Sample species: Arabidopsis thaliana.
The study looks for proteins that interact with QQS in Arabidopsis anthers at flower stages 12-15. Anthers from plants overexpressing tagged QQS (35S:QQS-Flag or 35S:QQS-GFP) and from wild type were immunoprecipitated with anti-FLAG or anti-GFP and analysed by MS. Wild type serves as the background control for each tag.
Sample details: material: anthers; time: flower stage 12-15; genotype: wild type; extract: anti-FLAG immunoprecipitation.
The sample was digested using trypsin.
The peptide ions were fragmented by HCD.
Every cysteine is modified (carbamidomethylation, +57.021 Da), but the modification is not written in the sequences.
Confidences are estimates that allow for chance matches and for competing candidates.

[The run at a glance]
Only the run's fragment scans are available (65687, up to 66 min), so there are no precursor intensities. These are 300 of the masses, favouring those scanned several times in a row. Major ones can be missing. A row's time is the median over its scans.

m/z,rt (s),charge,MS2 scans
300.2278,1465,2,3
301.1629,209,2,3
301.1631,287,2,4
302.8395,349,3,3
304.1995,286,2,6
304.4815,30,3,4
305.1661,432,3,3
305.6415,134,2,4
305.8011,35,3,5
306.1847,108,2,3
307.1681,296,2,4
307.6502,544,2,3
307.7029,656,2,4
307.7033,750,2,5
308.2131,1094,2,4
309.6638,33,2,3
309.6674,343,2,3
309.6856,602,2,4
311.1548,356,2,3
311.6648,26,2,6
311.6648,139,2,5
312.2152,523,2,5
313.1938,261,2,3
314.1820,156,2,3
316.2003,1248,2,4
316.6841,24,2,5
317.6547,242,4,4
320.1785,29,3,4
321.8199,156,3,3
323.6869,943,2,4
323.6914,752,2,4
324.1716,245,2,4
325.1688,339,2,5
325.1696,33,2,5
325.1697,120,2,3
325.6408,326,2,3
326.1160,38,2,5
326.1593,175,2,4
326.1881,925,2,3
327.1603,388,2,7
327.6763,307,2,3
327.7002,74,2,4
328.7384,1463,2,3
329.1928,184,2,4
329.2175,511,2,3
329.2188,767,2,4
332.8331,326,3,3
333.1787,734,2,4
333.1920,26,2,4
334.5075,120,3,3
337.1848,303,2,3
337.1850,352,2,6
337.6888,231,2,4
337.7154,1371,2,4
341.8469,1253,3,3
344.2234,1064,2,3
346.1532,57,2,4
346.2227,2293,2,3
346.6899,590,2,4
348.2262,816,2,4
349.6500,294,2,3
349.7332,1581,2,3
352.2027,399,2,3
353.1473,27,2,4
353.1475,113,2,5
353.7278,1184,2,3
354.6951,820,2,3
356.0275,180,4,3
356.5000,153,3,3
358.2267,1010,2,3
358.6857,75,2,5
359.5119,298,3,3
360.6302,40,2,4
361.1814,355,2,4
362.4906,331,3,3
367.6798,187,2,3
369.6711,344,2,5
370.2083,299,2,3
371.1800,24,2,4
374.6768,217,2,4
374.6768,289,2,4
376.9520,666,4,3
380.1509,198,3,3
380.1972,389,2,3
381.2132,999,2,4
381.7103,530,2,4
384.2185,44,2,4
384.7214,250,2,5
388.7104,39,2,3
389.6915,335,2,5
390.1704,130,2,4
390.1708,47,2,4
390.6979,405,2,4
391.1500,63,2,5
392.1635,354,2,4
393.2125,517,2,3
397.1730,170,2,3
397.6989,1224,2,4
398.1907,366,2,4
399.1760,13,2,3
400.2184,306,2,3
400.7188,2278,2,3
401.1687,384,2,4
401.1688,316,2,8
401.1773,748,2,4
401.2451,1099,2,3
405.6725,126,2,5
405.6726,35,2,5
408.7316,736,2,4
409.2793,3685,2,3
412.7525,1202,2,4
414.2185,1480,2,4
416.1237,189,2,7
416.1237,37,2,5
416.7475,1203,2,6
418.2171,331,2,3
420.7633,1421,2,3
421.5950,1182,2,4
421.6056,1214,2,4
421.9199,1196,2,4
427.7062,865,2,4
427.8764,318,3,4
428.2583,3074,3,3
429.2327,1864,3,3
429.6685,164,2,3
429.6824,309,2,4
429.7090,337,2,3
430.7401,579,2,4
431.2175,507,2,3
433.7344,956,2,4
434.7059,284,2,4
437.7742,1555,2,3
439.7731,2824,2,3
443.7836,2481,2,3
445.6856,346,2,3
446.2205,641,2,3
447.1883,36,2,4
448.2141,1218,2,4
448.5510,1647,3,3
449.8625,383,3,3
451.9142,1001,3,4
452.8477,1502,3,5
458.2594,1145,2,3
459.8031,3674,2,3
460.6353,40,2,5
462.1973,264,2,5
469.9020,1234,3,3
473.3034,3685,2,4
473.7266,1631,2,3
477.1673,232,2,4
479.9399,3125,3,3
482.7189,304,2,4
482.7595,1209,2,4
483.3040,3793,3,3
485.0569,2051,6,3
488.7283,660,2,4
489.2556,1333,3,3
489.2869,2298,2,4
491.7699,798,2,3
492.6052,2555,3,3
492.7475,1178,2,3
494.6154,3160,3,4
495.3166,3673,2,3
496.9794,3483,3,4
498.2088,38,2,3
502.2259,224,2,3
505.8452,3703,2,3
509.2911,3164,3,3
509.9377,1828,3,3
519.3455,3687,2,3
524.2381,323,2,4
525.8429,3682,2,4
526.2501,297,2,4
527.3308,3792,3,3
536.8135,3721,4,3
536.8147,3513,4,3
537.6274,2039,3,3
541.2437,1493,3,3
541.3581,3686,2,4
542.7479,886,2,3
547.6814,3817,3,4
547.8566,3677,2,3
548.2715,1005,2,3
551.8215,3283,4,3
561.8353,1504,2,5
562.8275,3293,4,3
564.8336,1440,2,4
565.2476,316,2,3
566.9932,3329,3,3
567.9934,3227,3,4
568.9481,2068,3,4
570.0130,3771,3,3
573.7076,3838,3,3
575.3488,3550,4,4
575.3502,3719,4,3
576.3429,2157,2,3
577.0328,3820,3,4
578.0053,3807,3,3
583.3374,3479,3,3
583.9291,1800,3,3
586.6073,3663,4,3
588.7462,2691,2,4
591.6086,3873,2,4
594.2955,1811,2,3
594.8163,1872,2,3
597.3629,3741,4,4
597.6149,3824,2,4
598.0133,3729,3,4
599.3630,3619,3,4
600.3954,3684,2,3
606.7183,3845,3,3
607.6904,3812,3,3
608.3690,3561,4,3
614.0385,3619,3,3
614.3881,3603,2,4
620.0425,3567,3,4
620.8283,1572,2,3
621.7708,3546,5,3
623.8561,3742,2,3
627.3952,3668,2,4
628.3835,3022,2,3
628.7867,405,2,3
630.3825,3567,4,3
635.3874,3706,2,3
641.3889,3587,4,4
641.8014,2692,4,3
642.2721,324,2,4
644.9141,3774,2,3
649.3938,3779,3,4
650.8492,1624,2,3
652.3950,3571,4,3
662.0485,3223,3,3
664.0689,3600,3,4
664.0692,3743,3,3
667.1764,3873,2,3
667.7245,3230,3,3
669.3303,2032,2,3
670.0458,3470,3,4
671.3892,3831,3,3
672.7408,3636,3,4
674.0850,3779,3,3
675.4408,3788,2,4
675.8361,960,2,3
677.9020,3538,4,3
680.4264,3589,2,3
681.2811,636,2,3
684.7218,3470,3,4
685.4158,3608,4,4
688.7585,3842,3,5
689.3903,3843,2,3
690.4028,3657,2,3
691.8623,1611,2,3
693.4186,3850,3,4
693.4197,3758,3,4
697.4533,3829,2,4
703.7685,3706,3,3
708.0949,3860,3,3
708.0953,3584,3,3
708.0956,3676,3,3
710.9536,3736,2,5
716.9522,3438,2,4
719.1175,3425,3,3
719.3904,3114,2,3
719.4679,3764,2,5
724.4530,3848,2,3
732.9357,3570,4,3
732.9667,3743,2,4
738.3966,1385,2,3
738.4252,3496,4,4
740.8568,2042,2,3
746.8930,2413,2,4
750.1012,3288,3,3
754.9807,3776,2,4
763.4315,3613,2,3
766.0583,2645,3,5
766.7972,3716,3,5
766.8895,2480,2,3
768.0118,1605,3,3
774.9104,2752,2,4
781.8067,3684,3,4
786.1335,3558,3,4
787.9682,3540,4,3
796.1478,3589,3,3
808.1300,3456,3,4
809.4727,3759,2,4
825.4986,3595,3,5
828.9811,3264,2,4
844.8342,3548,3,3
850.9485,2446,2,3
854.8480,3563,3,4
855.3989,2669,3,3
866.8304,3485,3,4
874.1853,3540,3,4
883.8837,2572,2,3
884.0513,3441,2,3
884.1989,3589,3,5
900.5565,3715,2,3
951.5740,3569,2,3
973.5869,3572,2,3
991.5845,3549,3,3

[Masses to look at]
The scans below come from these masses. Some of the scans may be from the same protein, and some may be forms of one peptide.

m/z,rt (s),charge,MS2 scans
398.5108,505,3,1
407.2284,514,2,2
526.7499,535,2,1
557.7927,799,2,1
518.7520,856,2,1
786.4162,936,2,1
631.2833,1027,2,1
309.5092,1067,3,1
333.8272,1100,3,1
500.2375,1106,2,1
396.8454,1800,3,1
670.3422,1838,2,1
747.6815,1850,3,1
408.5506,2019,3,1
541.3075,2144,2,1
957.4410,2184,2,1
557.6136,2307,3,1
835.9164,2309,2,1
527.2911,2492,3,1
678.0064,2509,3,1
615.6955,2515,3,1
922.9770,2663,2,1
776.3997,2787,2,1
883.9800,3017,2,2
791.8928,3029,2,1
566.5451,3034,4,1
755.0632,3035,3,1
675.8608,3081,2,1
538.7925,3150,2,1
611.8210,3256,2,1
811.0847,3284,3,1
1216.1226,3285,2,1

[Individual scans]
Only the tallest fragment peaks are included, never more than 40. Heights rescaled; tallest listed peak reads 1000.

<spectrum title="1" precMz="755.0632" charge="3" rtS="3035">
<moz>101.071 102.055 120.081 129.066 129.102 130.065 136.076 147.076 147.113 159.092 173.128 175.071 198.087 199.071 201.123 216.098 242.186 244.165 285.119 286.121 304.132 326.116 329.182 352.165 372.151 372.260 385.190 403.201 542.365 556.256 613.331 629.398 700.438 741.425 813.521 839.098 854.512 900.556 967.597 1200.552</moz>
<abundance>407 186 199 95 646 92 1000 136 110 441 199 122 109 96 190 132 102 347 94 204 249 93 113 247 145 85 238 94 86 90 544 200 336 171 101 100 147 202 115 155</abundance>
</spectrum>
Top candidate: EFSHLLDASEAYSIASGLKPK [0.90]
Identified fragments: 102.06 = a_1; 120.08 = Imm-F; 129.10 = y_1-H2O; 136.08 = Imm-Y; 147.11 = y_1; 198.09 = internal ASG-H2O; 216.10 = internal ASG; 244.17 = y_2; 329.18 = internal IASG; 372.26 = y_3; 542.37 = y_5; 556.26 = b_10-H2O++; 629.40 = y_6; 700.44 = y_7; 813.52 = y_8; 900.56 = y_9; 1200.55 = b_11

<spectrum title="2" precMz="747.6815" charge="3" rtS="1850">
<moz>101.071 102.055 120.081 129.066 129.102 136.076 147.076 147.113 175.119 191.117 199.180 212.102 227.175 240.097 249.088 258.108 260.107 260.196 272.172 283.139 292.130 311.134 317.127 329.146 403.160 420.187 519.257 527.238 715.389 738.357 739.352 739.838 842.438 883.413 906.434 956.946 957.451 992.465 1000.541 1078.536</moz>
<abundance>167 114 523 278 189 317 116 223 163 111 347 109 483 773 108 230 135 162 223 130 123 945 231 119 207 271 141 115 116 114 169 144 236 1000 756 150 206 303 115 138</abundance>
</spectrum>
Top candidate: EQAFPERPGEPECQYYLK [0.90]
Identified fragments: 101.07 = Imm-Q; 102.06 = a_1; 120.08 = Imm-F; 129.10 = y_1-H2O; 136.08 = Imm-Y; 147.11 = y_1; 240.10 = b_2-H2O; 258.11 = b_2; 260.20 = y_2; 292.13 = internal QY; 311.13 = b_3-H2O; 329.15 = b_3; 883.41 = y_14++; 956.95 = y_15++; 957.45 = y_15++ 13C; 992.47 = y_16++

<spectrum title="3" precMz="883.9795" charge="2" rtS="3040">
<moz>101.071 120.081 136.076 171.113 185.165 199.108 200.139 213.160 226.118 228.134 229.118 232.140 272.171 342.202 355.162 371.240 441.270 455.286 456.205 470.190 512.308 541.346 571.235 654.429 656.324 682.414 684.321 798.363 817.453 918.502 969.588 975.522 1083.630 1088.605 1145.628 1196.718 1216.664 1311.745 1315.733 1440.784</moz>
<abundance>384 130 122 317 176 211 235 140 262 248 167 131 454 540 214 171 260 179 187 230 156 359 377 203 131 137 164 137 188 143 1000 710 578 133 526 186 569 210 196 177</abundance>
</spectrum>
Top candidate: TPQEDINPAFIGLVPR [0.99]
Identified fragments: 101.07 = Imm-Q; 120.08 = Imm-F; 171.11 = a_2; 185.17 = internal LV-CO; 199.11 = b_2; 200.14 = internal IN-CO; 213.16 = internal LV; 226.12 = internal PQ; 228.13 = internal IN; 229.12 = internal DI; 272.17 = y_2; 355.16 = internal PQE; 371.24 = y_3; 456.21 = b_4; 470.19 = internal PQED; 541.35 = y_5; 571.24 = b_5; 654.43 = y_6; 656.32 = a_6; 684.32 = b_6; 798.36 = b_7; 969.59 = y_9; 1083.63 = y_10; 1196.72 = y_11; 1311.75 = y_12; 1440.78 = y_13

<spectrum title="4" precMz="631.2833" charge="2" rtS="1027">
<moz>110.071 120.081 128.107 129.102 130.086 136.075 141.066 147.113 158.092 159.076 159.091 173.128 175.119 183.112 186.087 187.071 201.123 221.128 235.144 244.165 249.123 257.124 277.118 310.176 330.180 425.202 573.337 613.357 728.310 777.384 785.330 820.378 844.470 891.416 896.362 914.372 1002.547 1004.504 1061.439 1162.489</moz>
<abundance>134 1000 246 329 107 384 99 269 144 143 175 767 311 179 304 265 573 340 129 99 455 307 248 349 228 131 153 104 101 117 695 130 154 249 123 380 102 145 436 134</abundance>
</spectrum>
Top candidate: VTFEGSSEDYK [0.99]
Identified fragments: 120.08 = Imm-F; 129.10 = y_1-H2O; 130.09 = y_1-NH3; 136.08 = Imm-Y; 147.11 = y_1; 159.08 = internal EG-CO; 173.13 = a_2; 183.11 = b_2-H2O; 187.07 = internal EG; 201.12 = b_2; 221.13 = internal TF-CO; 249.12 = internal TF; 277.12 = internal FE; 310.18 = y_2; 330.18 = b_3-H2O; 425.20 = y_3; 728.31 = y_6; 785.33 = y_7; 896.36 = y_8-H2O; 914.37 = y_8; 1061.44 = y_9; 1162.49 = y_10

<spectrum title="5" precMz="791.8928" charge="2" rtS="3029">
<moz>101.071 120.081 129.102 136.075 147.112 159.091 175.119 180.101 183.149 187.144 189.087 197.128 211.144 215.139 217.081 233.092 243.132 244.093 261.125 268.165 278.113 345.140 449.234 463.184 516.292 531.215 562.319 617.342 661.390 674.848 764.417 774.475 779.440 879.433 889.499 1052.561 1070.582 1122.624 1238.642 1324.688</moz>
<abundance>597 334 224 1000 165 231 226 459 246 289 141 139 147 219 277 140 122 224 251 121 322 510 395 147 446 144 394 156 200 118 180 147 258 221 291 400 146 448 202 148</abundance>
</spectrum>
Top candidate: TDQWYDLVLGSSAK [0.99]
Identified fragments: 101.07 = Imm-Q; 129.10 = y_1-H2O; 136.08 = Imm-Y; 147.11 = y_1; 159.09 = Imm-W; 189.09 = a_2; 217.08 = b_2; 244.09 = internal DQ; 345.14 = b_3; 449.23 = y_5; 531.22 = b_4; 562.32 = y_6; 661.39 = y_7; 674.85 = y_12-H2O++; 774.48 = y_8; 889.50 = y_9; 1052.56 = y_10; 1238.64 = y_11

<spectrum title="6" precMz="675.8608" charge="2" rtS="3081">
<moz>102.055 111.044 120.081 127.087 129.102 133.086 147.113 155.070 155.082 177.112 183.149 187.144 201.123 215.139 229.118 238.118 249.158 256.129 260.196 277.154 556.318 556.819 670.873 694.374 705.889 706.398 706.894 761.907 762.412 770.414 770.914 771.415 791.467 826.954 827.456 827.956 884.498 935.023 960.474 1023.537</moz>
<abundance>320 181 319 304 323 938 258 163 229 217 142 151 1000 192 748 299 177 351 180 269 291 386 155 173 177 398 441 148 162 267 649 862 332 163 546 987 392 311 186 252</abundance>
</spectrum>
Top candidate: DLVDTLSFEALK [0.90]
Identified fragments: 102.06 = Imm-E; 120.08 = Imm-F; 129.10 = y_1-H2O; 147.11 = y_1; 201.12 = a_2; 229.12 = b_2; 260.20 = y_2; 694.37 = y_6; 1023.54 = y_9

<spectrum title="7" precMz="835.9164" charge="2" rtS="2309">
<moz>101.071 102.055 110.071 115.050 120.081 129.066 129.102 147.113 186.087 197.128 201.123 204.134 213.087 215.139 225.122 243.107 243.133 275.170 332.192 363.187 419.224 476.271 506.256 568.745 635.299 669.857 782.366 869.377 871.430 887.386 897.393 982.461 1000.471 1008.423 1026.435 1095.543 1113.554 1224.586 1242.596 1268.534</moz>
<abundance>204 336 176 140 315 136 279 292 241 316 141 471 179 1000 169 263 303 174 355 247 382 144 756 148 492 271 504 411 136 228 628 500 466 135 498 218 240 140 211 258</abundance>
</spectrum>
Top candidate: MSNPCHIELILSEK [0.65]
Identified fragments: 102.06 = Imm-E; 110.07 = Imm-H; 129.10 = y_1-H2O; 147.11 = y_1; 363.19 = y_3; 476.27 = y_4; 669.86 = y_11++

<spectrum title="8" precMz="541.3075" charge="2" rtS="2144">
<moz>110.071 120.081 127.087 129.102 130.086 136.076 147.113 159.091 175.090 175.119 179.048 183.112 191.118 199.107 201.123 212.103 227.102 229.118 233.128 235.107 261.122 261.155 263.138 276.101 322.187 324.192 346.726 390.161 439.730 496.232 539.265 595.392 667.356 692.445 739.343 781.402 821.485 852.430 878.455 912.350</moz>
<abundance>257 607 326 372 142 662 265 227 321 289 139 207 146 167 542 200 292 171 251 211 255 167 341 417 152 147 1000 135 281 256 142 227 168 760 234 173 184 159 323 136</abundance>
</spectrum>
Top candidate: YPEPPLLPR [0.99]
Identified fragments: 136.08 = Imm-Y; 175.12 = y_1; 233.13 = a_2; 261.12 = b_2; 346.73 = y_6++; 390.16 = b_3; 595.39 = y_5; 692.45 = y_6; 821.49 = y_7

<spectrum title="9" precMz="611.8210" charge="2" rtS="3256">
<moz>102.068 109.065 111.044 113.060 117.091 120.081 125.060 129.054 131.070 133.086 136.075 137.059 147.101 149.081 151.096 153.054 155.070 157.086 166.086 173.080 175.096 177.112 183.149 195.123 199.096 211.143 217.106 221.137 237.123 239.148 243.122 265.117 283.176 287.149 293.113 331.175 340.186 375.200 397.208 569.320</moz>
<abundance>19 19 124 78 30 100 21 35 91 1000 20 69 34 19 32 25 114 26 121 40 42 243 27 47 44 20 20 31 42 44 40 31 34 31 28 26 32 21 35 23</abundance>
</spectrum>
Top candidate: EYLPIEGLAAF [0.35]
Identified fragments: 120.08 = Imm-F; 136.08 = Imm-Y; 166.09 = y_1; 237.12 = y_2; 265.12 = a_2; 293.11 = b_2

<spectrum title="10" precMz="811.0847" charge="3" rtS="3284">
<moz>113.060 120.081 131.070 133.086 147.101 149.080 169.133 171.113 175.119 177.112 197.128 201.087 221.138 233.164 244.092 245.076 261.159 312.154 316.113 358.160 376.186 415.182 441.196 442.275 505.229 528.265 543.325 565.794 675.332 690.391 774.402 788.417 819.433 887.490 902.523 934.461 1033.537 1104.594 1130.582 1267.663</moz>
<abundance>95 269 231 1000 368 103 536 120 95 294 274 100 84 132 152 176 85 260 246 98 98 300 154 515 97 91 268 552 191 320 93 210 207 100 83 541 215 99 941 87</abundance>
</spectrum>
Top candidate: LFDELGIVAEDVPVDEFTPLGR [0.99]
Identified fragments: 120.08 = Imm-F; 169.13 = internal VP-CO; 171.11 = internal LG; 175.12 = y_1; 197.13 = internal VP; 201.09 = internal AE; 233.16 = a_2; 245.08 = internal DE; 261.16 = b_2; 312.15 = internal DVP; 316.11 = internal AED; 358.16 = internal DEL; 376.19 = b_3; 415.18 = internal DELG; 441.20 = internal EDVP; 442.28 = y_4; 505.23 = b_4; 543.33 = y_5; 565.79 = y_10++; 675.33 = b_6; 690.39 = y_6; 788.42 = b_7; 819.43 = y_7; 887.49 = b_8; 934.46 = y_8; 1033.54 = y_9; 1130.58 = y_10

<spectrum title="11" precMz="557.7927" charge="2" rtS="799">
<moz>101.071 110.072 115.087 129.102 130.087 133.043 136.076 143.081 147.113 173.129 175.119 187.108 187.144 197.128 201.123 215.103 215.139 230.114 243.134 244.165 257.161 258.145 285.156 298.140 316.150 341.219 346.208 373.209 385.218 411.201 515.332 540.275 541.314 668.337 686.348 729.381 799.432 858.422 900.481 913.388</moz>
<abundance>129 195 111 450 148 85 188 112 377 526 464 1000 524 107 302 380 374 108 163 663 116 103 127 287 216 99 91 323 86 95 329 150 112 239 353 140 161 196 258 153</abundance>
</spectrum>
Top candidate: DVTIEPNAQK [0.99]
Identified fragments: 101.07 = Imm-Q; 129.10 = y_1-H2O; 130.09 = y_1-NH3; 147.11 = y_1; 187.11 = a_2; 215.10 = b_2; 257.16 = y_2-H2O; 258.15 = y_2-NH3; 298.14 = b_3-H2O; 316.15 = b_3; 346.21 = y_3; 411.20 = internal PNAQ; 668.34 = y_6-H2O; 686.35 = y_6; 799.43 = y_7; 900.48 = y_8

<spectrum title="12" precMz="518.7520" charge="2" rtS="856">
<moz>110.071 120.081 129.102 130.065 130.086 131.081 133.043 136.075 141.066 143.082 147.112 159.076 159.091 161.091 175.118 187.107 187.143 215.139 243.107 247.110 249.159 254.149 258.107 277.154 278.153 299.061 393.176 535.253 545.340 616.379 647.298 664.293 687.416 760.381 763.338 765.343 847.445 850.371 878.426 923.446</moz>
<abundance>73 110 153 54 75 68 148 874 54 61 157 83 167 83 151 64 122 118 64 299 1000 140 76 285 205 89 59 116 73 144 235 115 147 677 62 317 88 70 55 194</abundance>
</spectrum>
Top candidate: GTITEAADMK [0.99]
Identified fragments: 129.10 = y_1-H2O; 130.09 = y_1-NH3; 131.08 = a_2; 141.07 = b_2-H2O; 147.11 = y_1; 159.08 = b_2; 254.15 = b_3-H2O; 258.11 = internal AAD; 278.15 = y_2; 393.18 = y_3; 535.25 = y_5; 664.29 = y_6; 765.34 = y_7; 878.43 = y_8

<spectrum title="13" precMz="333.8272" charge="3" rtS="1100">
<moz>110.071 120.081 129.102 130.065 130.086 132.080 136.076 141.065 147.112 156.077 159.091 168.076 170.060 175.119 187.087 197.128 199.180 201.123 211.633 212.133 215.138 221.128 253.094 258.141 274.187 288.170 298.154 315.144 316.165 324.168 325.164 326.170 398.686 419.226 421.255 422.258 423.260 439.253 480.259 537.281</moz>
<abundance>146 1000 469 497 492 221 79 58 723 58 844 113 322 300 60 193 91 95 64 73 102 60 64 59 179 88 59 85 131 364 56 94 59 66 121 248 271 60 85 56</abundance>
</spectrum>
Top candidate: WWDHVEK [0.60]
Identified fragments: 110.07 = Imm-H; 129.10 = y_1-H2O; 130.09 = y_1-NH3; 147.11 = y_1; 159.09 = Imm-W; 258.14 = y_2-H2O; 398.69 = y_6-NH3++

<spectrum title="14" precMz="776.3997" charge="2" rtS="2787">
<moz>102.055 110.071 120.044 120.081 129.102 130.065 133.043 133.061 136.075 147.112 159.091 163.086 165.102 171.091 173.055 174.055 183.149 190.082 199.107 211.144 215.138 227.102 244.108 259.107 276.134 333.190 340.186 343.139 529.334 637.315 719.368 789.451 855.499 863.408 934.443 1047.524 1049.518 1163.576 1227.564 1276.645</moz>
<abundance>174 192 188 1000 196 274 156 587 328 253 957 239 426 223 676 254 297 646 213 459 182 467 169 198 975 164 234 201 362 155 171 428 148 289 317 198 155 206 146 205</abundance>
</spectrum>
Top candidate: FQINMEPYPTLAK [0.99]
Identified fragments: 102.06 = Imm-E; 120.08 = Imm-F; 129.10 = y_1-H2O; 136.08 = Imm-Y; 147.11 = y_1; 259.11 = b_2-NH3; 276.13 = b_2; 529.33 = y_5; 789.45 = y_7; 1163.58 = y_10

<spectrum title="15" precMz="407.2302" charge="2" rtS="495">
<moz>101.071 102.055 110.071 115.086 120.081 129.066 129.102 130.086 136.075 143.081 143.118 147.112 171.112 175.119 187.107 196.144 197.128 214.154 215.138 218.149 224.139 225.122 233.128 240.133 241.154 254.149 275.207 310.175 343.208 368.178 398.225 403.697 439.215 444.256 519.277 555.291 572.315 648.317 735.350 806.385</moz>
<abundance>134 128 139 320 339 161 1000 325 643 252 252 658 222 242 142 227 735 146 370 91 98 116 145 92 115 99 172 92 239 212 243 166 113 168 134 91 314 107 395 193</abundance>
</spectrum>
Top candidate: QIQTPAR [0.90]
Identified fragments: 101.07 = a_1; 175.12 = y_1; 214.15 = a_2; 224.14 = b_2-H2O; 225.12 = b_2-NH3; 343.21 = y_3; 398.23 = prec-H2O++; 444.26 = y_4; 555.29 = y_5-NH3; 572.32 = y_5

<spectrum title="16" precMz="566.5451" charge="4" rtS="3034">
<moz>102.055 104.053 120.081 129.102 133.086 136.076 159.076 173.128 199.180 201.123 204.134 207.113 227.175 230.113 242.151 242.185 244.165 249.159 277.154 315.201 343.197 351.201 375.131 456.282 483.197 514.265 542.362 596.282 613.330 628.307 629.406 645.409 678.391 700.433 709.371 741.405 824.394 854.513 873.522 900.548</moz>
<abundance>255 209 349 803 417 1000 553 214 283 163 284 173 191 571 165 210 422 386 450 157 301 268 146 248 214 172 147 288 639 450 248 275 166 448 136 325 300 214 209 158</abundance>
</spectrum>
Same neutral mass as scan 1, in a different charge state and at about the same time. The peaks in common include scan 1's y_2, y_5, y_7 and y_9.
Top candidate: EFSHLLDASEAYSIASGLKPK [0.90]
Identified fragments: 102.06 = a_1; 120.08 = Imm-F; 129.10 = y_1-H2O; 136.08 = Imm-Y; 244.17 = y_2; 315.20 = y_6++; 483.20 = b_4-H2O; 542.36 = y_5; 596.28 = b_5-H2O; 700.43 = y_7; 709.37 = b_6-H2O; 824.39 = b_7-H2O; 900.55 = y_9
Probably mixed in: TGALLLDGNTLNYFGK, 3+, precursor 566.30. Ions: 159.08 = b_2; 204.13 = y_2; 230.11 = b_3; 343.20 = b_4; 351.20 = y_3; 456.28 = b_5; 514.27 = y_4; 628.31 = y_5

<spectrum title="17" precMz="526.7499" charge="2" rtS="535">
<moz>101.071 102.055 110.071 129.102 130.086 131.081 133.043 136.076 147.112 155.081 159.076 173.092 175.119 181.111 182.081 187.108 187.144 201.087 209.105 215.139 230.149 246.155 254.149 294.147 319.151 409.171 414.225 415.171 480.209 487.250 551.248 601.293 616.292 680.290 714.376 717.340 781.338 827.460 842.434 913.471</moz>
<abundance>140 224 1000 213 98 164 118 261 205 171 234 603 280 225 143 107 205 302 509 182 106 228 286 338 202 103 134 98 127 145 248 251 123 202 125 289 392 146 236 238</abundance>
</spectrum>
Relative to scan 12, this peptide measures about 16.00 Da heavier. Recurring here: that scan's b_2 and y_1. Shifted by that mass: that scan's y_2 to 294.15, y_3 to 409.17, y_5 to 551.25, y_6 to 680.29, y_7 to 781.34.
Top candidate: GTITEAADM[Oxidation]K [0.99]
Identified fragments: 102.06 = Imm-E; 129.10 = y_1-H2O; 130.09 = y_1-NH3; 131.08 = a_2; 147.11 = y_1; 159.08 = b_2; 230.15 = y_2-CH4SO; 254.15 = b_3-H2O; 294.15 = y_2; 409.17 = y_3; 480.21 = y_4; 487.25 = y_5-CH4SO; 551.25 = y_5; 616.29 = y_6-CH4SO; 680.29 = y_6; 717.34 = y_7-CH4SO; 781.34 = y_7
Probably mixed in: HAQLPEEAR, 2+, precursor 525.77. Ions: 175.12 = y_1; 209.11 = b_2; 246.16 = y_2; 601.29 = y_5; 714.38 = y_6; 842.43 = y_7; 913.47 = y_8

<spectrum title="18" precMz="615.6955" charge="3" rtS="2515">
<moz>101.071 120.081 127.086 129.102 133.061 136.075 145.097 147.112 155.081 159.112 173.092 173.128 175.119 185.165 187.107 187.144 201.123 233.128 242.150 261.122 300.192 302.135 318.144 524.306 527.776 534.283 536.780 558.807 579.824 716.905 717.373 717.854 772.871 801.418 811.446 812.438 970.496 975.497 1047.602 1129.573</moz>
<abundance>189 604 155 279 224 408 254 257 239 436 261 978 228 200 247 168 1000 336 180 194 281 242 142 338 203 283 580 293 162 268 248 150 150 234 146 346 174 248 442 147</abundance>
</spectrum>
Top candidate: SIVLSGIQPHQNLAVIR [0.80]
Identified fragments: 101.07 = Imm-Q; 173.13 = a_2; 175.12 = y_1; 201.12 = b_2; 300.19 = b_3; 524.31 = y_9++; 579.82 = y_10-NH3++; 716.91 = y_13++; 1047.60 = y_9

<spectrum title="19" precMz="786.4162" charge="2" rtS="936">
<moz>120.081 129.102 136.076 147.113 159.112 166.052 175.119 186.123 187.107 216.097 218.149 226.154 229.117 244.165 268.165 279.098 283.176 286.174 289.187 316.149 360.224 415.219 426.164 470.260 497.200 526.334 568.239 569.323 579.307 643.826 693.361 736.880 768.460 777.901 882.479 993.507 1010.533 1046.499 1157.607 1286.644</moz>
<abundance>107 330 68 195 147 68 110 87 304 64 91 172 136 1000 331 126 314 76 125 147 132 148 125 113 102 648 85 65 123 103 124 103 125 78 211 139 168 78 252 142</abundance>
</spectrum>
Top candidate: VSVEFQNNQPGKPK [0.99]
Identified fragments: 120.08 = Imm-F; 129.10 = y_1-H2O; 147.11 = y_1; 159.11 = a_2; 186.12 = internal GK; 187.11 = b_2; 226.15 = y_2-H2O; 229.12 = internal VE; 244.17 = y_2; 268.17 = b_3-H2O; 283.18 = internal PGK; 286.17 = b_3; 316.15 = internal SVE; 415.22 = b_4; 526.33 = y_5; 579.31 = y_10++; 643.83 = y_11++; 693.36 = y_12++; 736.88 = y_13++; 777.90 = prec-NH3++; 882.48 = y_8; 993.51 = y_9-NH3; 1010.53 = y_9; 1046.50 = b_9; 1157.61 = y_10; 1286.64 = y_11

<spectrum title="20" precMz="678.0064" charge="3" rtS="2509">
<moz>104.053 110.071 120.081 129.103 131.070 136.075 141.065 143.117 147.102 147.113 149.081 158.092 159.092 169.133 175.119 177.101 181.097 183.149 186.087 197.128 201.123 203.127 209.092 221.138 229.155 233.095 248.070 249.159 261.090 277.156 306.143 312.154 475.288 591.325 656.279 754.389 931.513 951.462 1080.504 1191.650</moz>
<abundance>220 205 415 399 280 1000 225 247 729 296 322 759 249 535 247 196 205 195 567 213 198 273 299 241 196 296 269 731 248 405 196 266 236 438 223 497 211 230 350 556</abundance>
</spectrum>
Top candidate: NAGGSMSHVPLNIYGYPVR [0.90]
Identified fragments: 104.05 = Imm-M; 110.07 = Imm-H; 136.08 = Imm-Y; 158.09 = a_2; 175.12 = y_1; 186.09 = b_2; 591.33 = y_5; 754.39 = y_6; 1191.65 = y_10

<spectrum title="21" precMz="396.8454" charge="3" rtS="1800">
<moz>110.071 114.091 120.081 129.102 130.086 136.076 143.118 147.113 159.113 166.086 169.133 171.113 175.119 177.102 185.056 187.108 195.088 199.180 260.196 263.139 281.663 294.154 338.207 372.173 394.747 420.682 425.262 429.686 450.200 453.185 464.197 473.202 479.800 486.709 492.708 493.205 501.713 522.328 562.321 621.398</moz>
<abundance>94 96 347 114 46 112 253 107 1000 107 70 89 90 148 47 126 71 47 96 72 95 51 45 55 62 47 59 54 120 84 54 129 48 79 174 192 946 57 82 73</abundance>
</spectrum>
Top candidate: unidentified

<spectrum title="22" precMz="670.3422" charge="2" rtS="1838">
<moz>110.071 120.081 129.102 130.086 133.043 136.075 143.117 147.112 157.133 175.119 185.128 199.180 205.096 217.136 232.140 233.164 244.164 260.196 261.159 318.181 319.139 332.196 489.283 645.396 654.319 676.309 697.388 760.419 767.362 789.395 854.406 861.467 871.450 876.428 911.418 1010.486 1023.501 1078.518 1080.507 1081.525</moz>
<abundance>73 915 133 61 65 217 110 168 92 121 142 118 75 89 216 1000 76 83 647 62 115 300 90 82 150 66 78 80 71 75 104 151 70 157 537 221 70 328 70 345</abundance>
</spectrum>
Top candidate: unassigned

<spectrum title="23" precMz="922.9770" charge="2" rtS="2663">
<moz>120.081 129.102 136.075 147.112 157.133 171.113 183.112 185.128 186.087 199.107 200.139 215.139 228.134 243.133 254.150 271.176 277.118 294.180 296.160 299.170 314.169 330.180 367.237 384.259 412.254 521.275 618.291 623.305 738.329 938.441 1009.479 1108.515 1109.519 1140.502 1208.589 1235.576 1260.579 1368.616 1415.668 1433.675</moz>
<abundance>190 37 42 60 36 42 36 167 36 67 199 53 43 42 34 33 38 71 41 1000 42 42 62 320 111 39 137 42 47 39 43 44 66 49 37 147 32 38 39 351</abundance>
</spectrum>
Top candidate: LANIPTPEATVDDVDFK [0.90]
Identified fragments: 120.08 = Imm-F; 129.10 = y_1-H2O; 147.11 = y_1; 157.13 = a_2; 171.11 = internal PT-CO; 185.13 = b_2; 186.09 = internal AN; 199.11 = internal PT; 200.14 = internal NI-CO; 228.13 = internal NI; 271.18 = a_3; 294.18 = y_2; 296.16 = internal PTP; 299.17 = b_3; 384.26 = a_4; 412.25 = b_4; 618.29 = y_11++; 623.31 = y_5; 738.33 = y_6; 938.44 = y_8; 1009.48 = y_9; 1235.58 = y_11; 1415.67 = y_13-H2O; 1433.68 = y_13

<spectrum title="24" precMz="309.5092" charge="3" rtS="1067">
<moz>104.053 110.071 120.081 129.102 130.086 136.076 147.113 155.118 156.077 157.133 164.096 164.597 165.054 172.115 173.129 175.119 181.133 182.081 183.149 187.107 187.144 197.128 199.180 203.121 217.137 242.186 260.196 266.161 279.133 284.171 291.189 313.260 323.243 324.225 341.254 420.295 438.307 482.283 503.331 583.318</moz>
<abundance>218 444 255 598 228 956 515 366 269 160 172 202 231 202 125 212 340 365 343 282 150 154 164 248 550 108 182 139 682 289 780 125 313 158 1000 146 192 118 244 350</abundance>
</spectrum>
Top candidate: VMIALDHK [0.90]
Identified fragments: 104.05 = Imm-M; 110.07 = Imm-H; 129.10 = y_1-H2O; 130.09 = y_1-NH3; 147.11 = y_1; 203.12 = a_2; 266.16 = y_2-H2O; 284.17 = y_2; 583.32 = y_5

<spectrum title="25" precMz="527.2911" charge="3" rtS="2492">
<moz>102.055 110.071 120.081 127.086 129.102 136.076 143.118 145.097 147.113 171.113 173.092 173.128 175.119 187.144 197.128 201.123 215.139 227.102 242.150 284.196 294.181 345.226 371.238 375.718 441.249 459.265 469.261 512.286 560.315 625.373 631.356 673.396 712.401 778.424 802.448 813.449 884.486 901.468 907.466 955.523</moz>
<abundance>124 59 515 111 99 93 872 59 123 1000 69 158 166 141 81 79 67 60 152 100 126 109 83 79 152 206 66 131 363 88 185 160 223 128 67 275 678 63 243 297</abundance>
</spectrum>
Top candidate: TLRPYFELTNAVR [0.99]
Identified fragments: 102.06 = Imm-E; 120.08 = Imm-F; 136.08 = Imm-Y; 175.12 = y_1; 187.14 = a_2; 197.13 = b_2-H2O; 215.14 = b_2; 345.23 = y_3; 371.24 = b_3; 459.27 = y_4; 560.32 = y_5; 631.36 = b_5; 673.40 = y_6; 778.42 = b_6; 802.45 = y_7; 907.47 = b_7
Probably mixed in: VAATSLAFFK, 2+, precursor 527.80. Ions: 147.11 = y_1; 171.11 = b_2; 242.15 = b_3; 294.18 = y_2; 441.25 = y_3; 512.29 = y_4; 625.37 = y_5; 712.40 = y_6; 813.45 = y_7; 884.49 = y_8; 955.52 = y_9

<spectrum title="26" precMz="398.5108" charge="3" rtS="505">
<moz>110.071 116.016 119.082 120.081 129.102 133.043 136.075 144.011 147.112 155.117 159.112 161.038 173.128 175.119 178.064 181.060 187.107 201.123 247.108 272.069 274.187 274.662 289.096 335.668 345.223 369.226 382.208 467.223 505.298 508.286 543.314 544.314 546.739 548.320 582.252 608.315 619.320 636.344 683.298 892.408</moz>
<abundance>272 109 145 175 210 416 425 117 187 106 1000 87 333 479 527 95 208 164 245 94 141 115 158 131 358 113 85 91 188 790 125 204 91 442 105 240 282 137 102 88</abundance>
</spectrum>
Top candidate: TCCSHPLYR [0.40]
Identified fragments: 110.07 = Imm-H; 133.04 = Imm-C(cam); 136.08 = Imm-Y; 175.12 = y_1; 274.66 = y_4++; 546.74 = y_8++; 548.32 = y_4

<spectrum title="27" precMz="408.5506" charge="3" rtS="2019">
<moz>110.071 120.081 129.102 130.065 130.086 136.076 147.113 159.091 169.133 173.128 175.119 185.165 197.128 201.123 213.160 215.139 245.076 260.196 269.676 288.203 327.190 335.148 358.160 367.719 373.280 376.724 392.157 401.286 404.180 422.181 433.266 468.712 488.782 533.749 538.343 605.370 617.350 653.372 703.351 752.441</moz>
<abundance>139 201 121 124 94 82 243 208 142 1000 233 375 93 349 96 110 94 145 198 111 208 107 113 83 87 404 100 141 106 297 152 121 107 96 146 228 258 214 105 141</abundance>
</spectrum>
Top candidate: NDEIVDHLLR [0.99]
Identified fragments: 110.07 = Imm-H; 175.12 = y_1; 269.68 = y_4++; 288.20 = y_2; 327.19 = y_5++; 358.16 = internal DEI; 367.72 = y_6-H2O++; 376.72 = y_6++; 401.29 = y_3; 433.27 = y_7++; 488.78 = y_8-H2O++; 538.34 = y_4; 653.37 = y_5; 752.44 = y_6

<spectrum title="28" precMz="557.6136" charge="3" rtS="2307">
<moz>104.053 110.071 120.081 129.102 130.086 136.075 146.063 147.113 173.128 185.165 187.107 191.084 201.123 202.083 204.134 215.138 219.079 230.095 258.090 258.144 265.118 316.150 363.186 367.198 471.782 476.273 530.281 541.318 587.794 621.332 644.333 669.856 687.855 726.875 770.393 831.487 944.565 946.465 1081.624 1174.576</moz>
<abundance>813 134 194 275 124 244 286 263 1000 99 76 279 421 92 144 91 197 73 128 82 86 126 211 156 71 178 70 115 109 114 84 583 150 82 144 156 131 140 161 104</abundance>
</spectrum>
Top candidate: MSNPCHIELILSEK [0.99]
Identified fragments: 104.05 = Imm-M; 110.07 = Imm-H; 129.10 = y_1-H2O; 130.09 = y_1-NH3; 147.11 = y_1; 173.13 = internal LS-CO; 191.08 = a_2; 201.12 = internal LS; 202.08 = internal SN; 219.08 = b_2; 230.10 = internal PC-CO; 258.09 = internal PC; 258.14 = y_2-H2O; 363.19 = y_3; 476.27 = y_4; 541.32 = y_9++; 621.33 = y_10++; 669.86 = y_11++; 726.88 = y_12++; 770.39 = y_13++; 831.49 = y_7; 944.57 = y_8; 1081.62 = y_9

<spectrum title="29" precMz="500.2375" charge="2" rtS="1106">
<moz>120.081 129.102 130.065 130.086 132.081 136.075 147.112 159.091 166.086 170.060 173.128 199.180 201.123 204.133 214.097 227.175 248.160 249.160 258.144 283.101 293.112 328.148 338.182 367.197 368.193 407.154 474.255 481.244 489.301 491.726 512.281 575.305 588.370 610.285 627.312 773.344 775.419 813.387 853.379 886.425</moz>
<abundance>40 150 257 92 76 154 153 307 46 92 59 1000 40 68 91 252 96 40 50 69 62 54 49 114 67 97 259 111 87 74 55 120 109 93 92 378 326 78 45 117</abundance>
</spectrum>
Top candidate: WWDHVEK [0.99]
Identified fragments: 129.10 = y_1-H2O; 130.09 = y_1-NH3; 147.11 = y_1; 159.09 = Imm-W; 258.14 = y_2-H2O; 491.73 = prec-NH3++; 512.28 = y_4; 610.29 = y_5-NH3; 627.31 = y_5; 813.39 = y_6

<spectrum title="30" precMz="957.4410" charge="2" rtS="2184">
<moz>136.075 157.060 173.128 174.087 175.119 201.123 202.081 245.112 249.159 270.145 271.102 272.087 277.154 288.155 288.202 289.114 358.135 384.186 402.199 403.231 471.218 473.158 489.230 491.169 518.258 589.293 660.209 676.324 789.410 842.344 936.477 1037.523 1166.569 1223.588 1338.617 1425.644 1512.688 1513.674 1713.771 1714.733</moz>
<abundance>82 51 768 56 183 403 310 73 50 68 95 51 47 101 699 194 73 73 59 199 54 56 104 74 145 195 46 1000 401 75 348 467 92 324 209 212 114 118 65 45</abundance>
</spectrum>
Top candidate: SISNSSDGETFISADDLR [0.99]
Identified fragments: 173.13 = a_2; 174.09 = internal SN-CO; 175.12 = y_1; 201.12 = b_2; 202.08 = internal SN; 270.15 = b_3-H2O; 271.10 = internal SNS-H2O; 288.16 = b_3; 288.20 = y_2; 289.11 = internal SNS; 384.19 = b_4-H2O; 402.20 = b_4; 403.23 = y_3; 471.22 = b_5-H2O; 489.23 = b_5; 518.26 = y_4; 589.29 = y_5; 676.32 = y_6; 789.41 = y_7; 936.48 = y_8; 1037.52 = y_9; 1166.57 = y_10; 1223.59 = y_11; 1338.62 = y_12; 1425.64 = y_13; 1512.69 = y_14; 1713.77 = y_16

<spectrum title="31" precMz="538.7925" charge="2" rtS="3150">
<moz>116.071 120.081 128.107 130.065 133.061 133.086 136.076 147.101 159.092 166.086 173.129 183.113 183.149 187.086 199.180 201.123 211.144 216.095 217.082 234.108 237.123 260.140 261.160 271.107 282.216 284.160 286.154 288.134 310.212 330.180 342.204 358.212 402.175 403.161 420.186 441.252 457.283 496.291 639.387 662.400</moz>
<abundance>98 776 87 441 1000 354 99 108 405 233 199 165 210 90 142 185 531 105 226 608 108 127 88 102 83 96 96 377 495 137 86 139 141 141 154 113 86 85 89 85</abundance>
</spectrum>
Top candidate: VTFPLVWTN [0.99]
Identified fragments: 120.08 = Imm-F; 133.06 = y_1; 159.09 = Imm-W; 173.13 = a_2; 183.11 = b_2-H2O; 183.15 = internal PL-CO; 201.12 = b_2; 211.14 = internal PL; 216.10 = y_2-H2O; 217.08 = y_2-NH3; 234.11 = y_2; 260.14 = internal WT-CO; 286.15 = internal VW; 288.13 = internal WT; 310.21 = internal PLV; 330.18 = b_3-H2O; 358.21 = internal FPL; 402.18 = y_3-H2O; 403.16 = y_3-NH3; 420.19 = y_3; 457.28 = internal FPLV; 496.29 = internal PLVW; 639.39 = b_6-H2O

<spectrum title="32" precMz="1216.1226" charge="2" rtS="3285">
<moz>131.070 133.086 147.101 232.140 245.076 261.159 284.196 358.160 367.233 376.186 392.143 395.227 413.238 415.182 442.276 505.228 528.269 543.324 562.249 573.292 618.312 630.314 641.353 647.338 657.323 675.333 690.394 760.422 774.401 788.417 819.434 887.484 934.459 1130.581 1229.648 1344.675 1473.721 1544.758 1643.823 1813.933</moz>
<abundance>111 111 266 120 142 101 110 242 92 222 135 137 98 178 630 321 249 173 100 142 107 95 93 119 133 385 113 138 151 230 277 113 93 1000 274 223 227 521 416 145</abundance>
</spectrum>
The same neutral mass as scan 10, in a different charge state and at about the same time. The peaks in common include scan 10's b_7, b_8, y_4, y_5, y_6, y_7, y_8 and y_10.
Top candidate: LFDELGIVAEDVPVDEFTPLGR [0.99]
Identified fragments: 232.14 = y_2; 245.08 = internal DE; 261.16 = b_2; 284.20 = internal LGI; 358.16 = internal DEL; 376.19 = b_3; 392.14 = internal FDE; 413.24 = internal ELGI; 415.18 = internal DELG; 442.28 = y_4; 505.23 = b_4; 543.32 = y_5; 618.31 = b_5; 647.34 = a_6; 657.32 = b_6-H2O; 675.33 = b_6; 690.39 = y_6; 760.42 = a_7; 788.42 = b_7; 819.43 = y_7; 887.48 = b_8; 934.46 = y_8; 1130.58 = y_10; 1229.65 = y_11; 1344.68 = y_12; 1473.72 = y_13; 1544.76 = y_14; 1643.82 = y_15; 1813.93 = y_17

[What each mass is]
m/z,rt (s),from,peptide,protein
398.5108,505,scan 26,TCCSHPLYR (only a guess),"IPP1 (or a close relative), if the peptide is right"
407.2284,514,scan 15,QIQTPAR,PP2AB2
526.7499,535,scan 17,GTITEAADM[Oxidation]K,IPP1
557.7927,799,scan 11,DVTIEPNAQK,HIPP25
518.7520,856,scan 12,GTITEAADMK,IPP1
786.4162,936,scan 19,VSVEFQNNQPGKPK,hypothetical protein (A0A178WMK6)
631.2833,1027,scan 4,VTFEGSSEDYK,hypothetical protein (A0A178WMK6)
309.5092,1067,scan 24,VMIALDHK,hypothetical protein (A0A7G2EVJ2)
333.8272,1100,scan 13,WWDHVEK (uncertain),"IPP1 (or a close relative), if the peptide is right"
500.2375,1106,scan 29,WWDHVEK,IPP1 (or a close relative)
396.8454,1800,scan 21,unlabelled,-
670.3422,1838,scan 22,unlabelled,-
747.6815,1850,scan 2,EQAFPERPGEPECQYYLK,At2g47850
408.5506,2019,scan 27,NDEIVDHLLR,SIT4 phosphatase-associated family protein (F4J5I0)
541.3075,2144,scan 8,YPEPPLLPR,GSTZ1
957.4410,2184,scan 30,SISNSSDGETFISADDLR,PP2AB2
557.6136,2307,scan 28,MSNPCHIELILSEK,RPL17B (or a close relative)
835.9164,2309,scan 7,MSNPCHIELILSEK (uncertain),"RPL17B (or a close relative), if the peptide is right"
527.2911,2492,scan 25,TLRPYFELTNAVR,RPN3B
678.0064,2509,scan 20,NAGGSMSHVPLNIYGYPVR,At2g47850
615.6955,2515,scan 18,SIVLSGIQPHQNLAVIR (uncertain),"GSTZ1, if the peptide is right"
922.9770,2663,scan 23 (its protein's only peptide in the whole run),LANIPTPEATVDDVDFK,At2g46140 (rests on one peptide)
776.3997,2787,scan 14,FQINMEPYPTLAK,GSTZ1
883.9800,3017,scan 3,TPQEDINPAFIGLVPR,hypothetical protein (A0A7G2FBZ1)
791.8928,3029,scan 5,TDQWYDLVLGSSAK,hypothetical protein (A0A178WMK6)
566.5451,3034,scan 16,EFSHLLDASEAYSIASGLKPK,hypothetical protein (A0A7G2FBZ1)
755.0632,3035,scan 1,EFSHLLDASEAYSIASGLKPK,hypothetical protein (A0A7G2FBZ1)
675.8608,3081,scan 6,DLVDTLSFEALK,hypothetical protein (A0A7G2FBZ1)
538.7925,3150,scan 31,VTFPLVWTN,IPP1 (or a close relative)
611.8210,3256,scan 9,EYLPIEGLAAF (only a guess),"ASP5, if the peptide is right"
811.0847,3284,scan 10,LFDELGIVAEDVPVDEFTPLGR,IPP1
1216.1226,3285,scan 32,LFDELGIVAEDVPVDEFTPLGR,IPP1

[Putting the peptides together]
- Scans 1, 3, 6 and 16: 3 peptides of hypothetical protein (AT9943_LOCUS18922, A0A7G2FBZ1). These scans cover residues 81-101, 243-258 and 291-302 of its 331 residues.
- Scans 2 and 20: 2 peptides of Zinc finger CCCH domain-containing protein 32 (At2g47850, Q84W91). These scans cover residues 118-136 and 283-300 of its 468 residues.
- Scans 4, 5 and 19: 3 peptides of hypothetical protein (At1g71080, A0A178WMK6). These scans cover residues 15-28 and 63-87 of its 326 residues.
- Scans 8 and 14: 2 peptides of Glutathione S-transferase Z1 (GSTZ1, Q9ZVQ3). These scans cover residues 84-92 and 182-194 of its 221 residues. Scan 18 may belong here too.
- Scans 10, 12, 17, 29, 31 and 32: 4 peptides of Isopentenyl-diphosphate Delta-isomerase I, chloroplastic (IPP1, Q38929). These scans cover residues 135-143, 172-193 and 270-286 of its 291 residues. 2 of the peptides could also come from a close relative. Scans 13 and 26 may belong here too.
- Scans 15 and 30: 2 peptides of Serine/threonine protein phosphatase 2A 55 kDa regulatory subunit B beta isoform (PP2AB2, Q39247). These scans cover residues 227-244 and 436-442 of its 501 residues.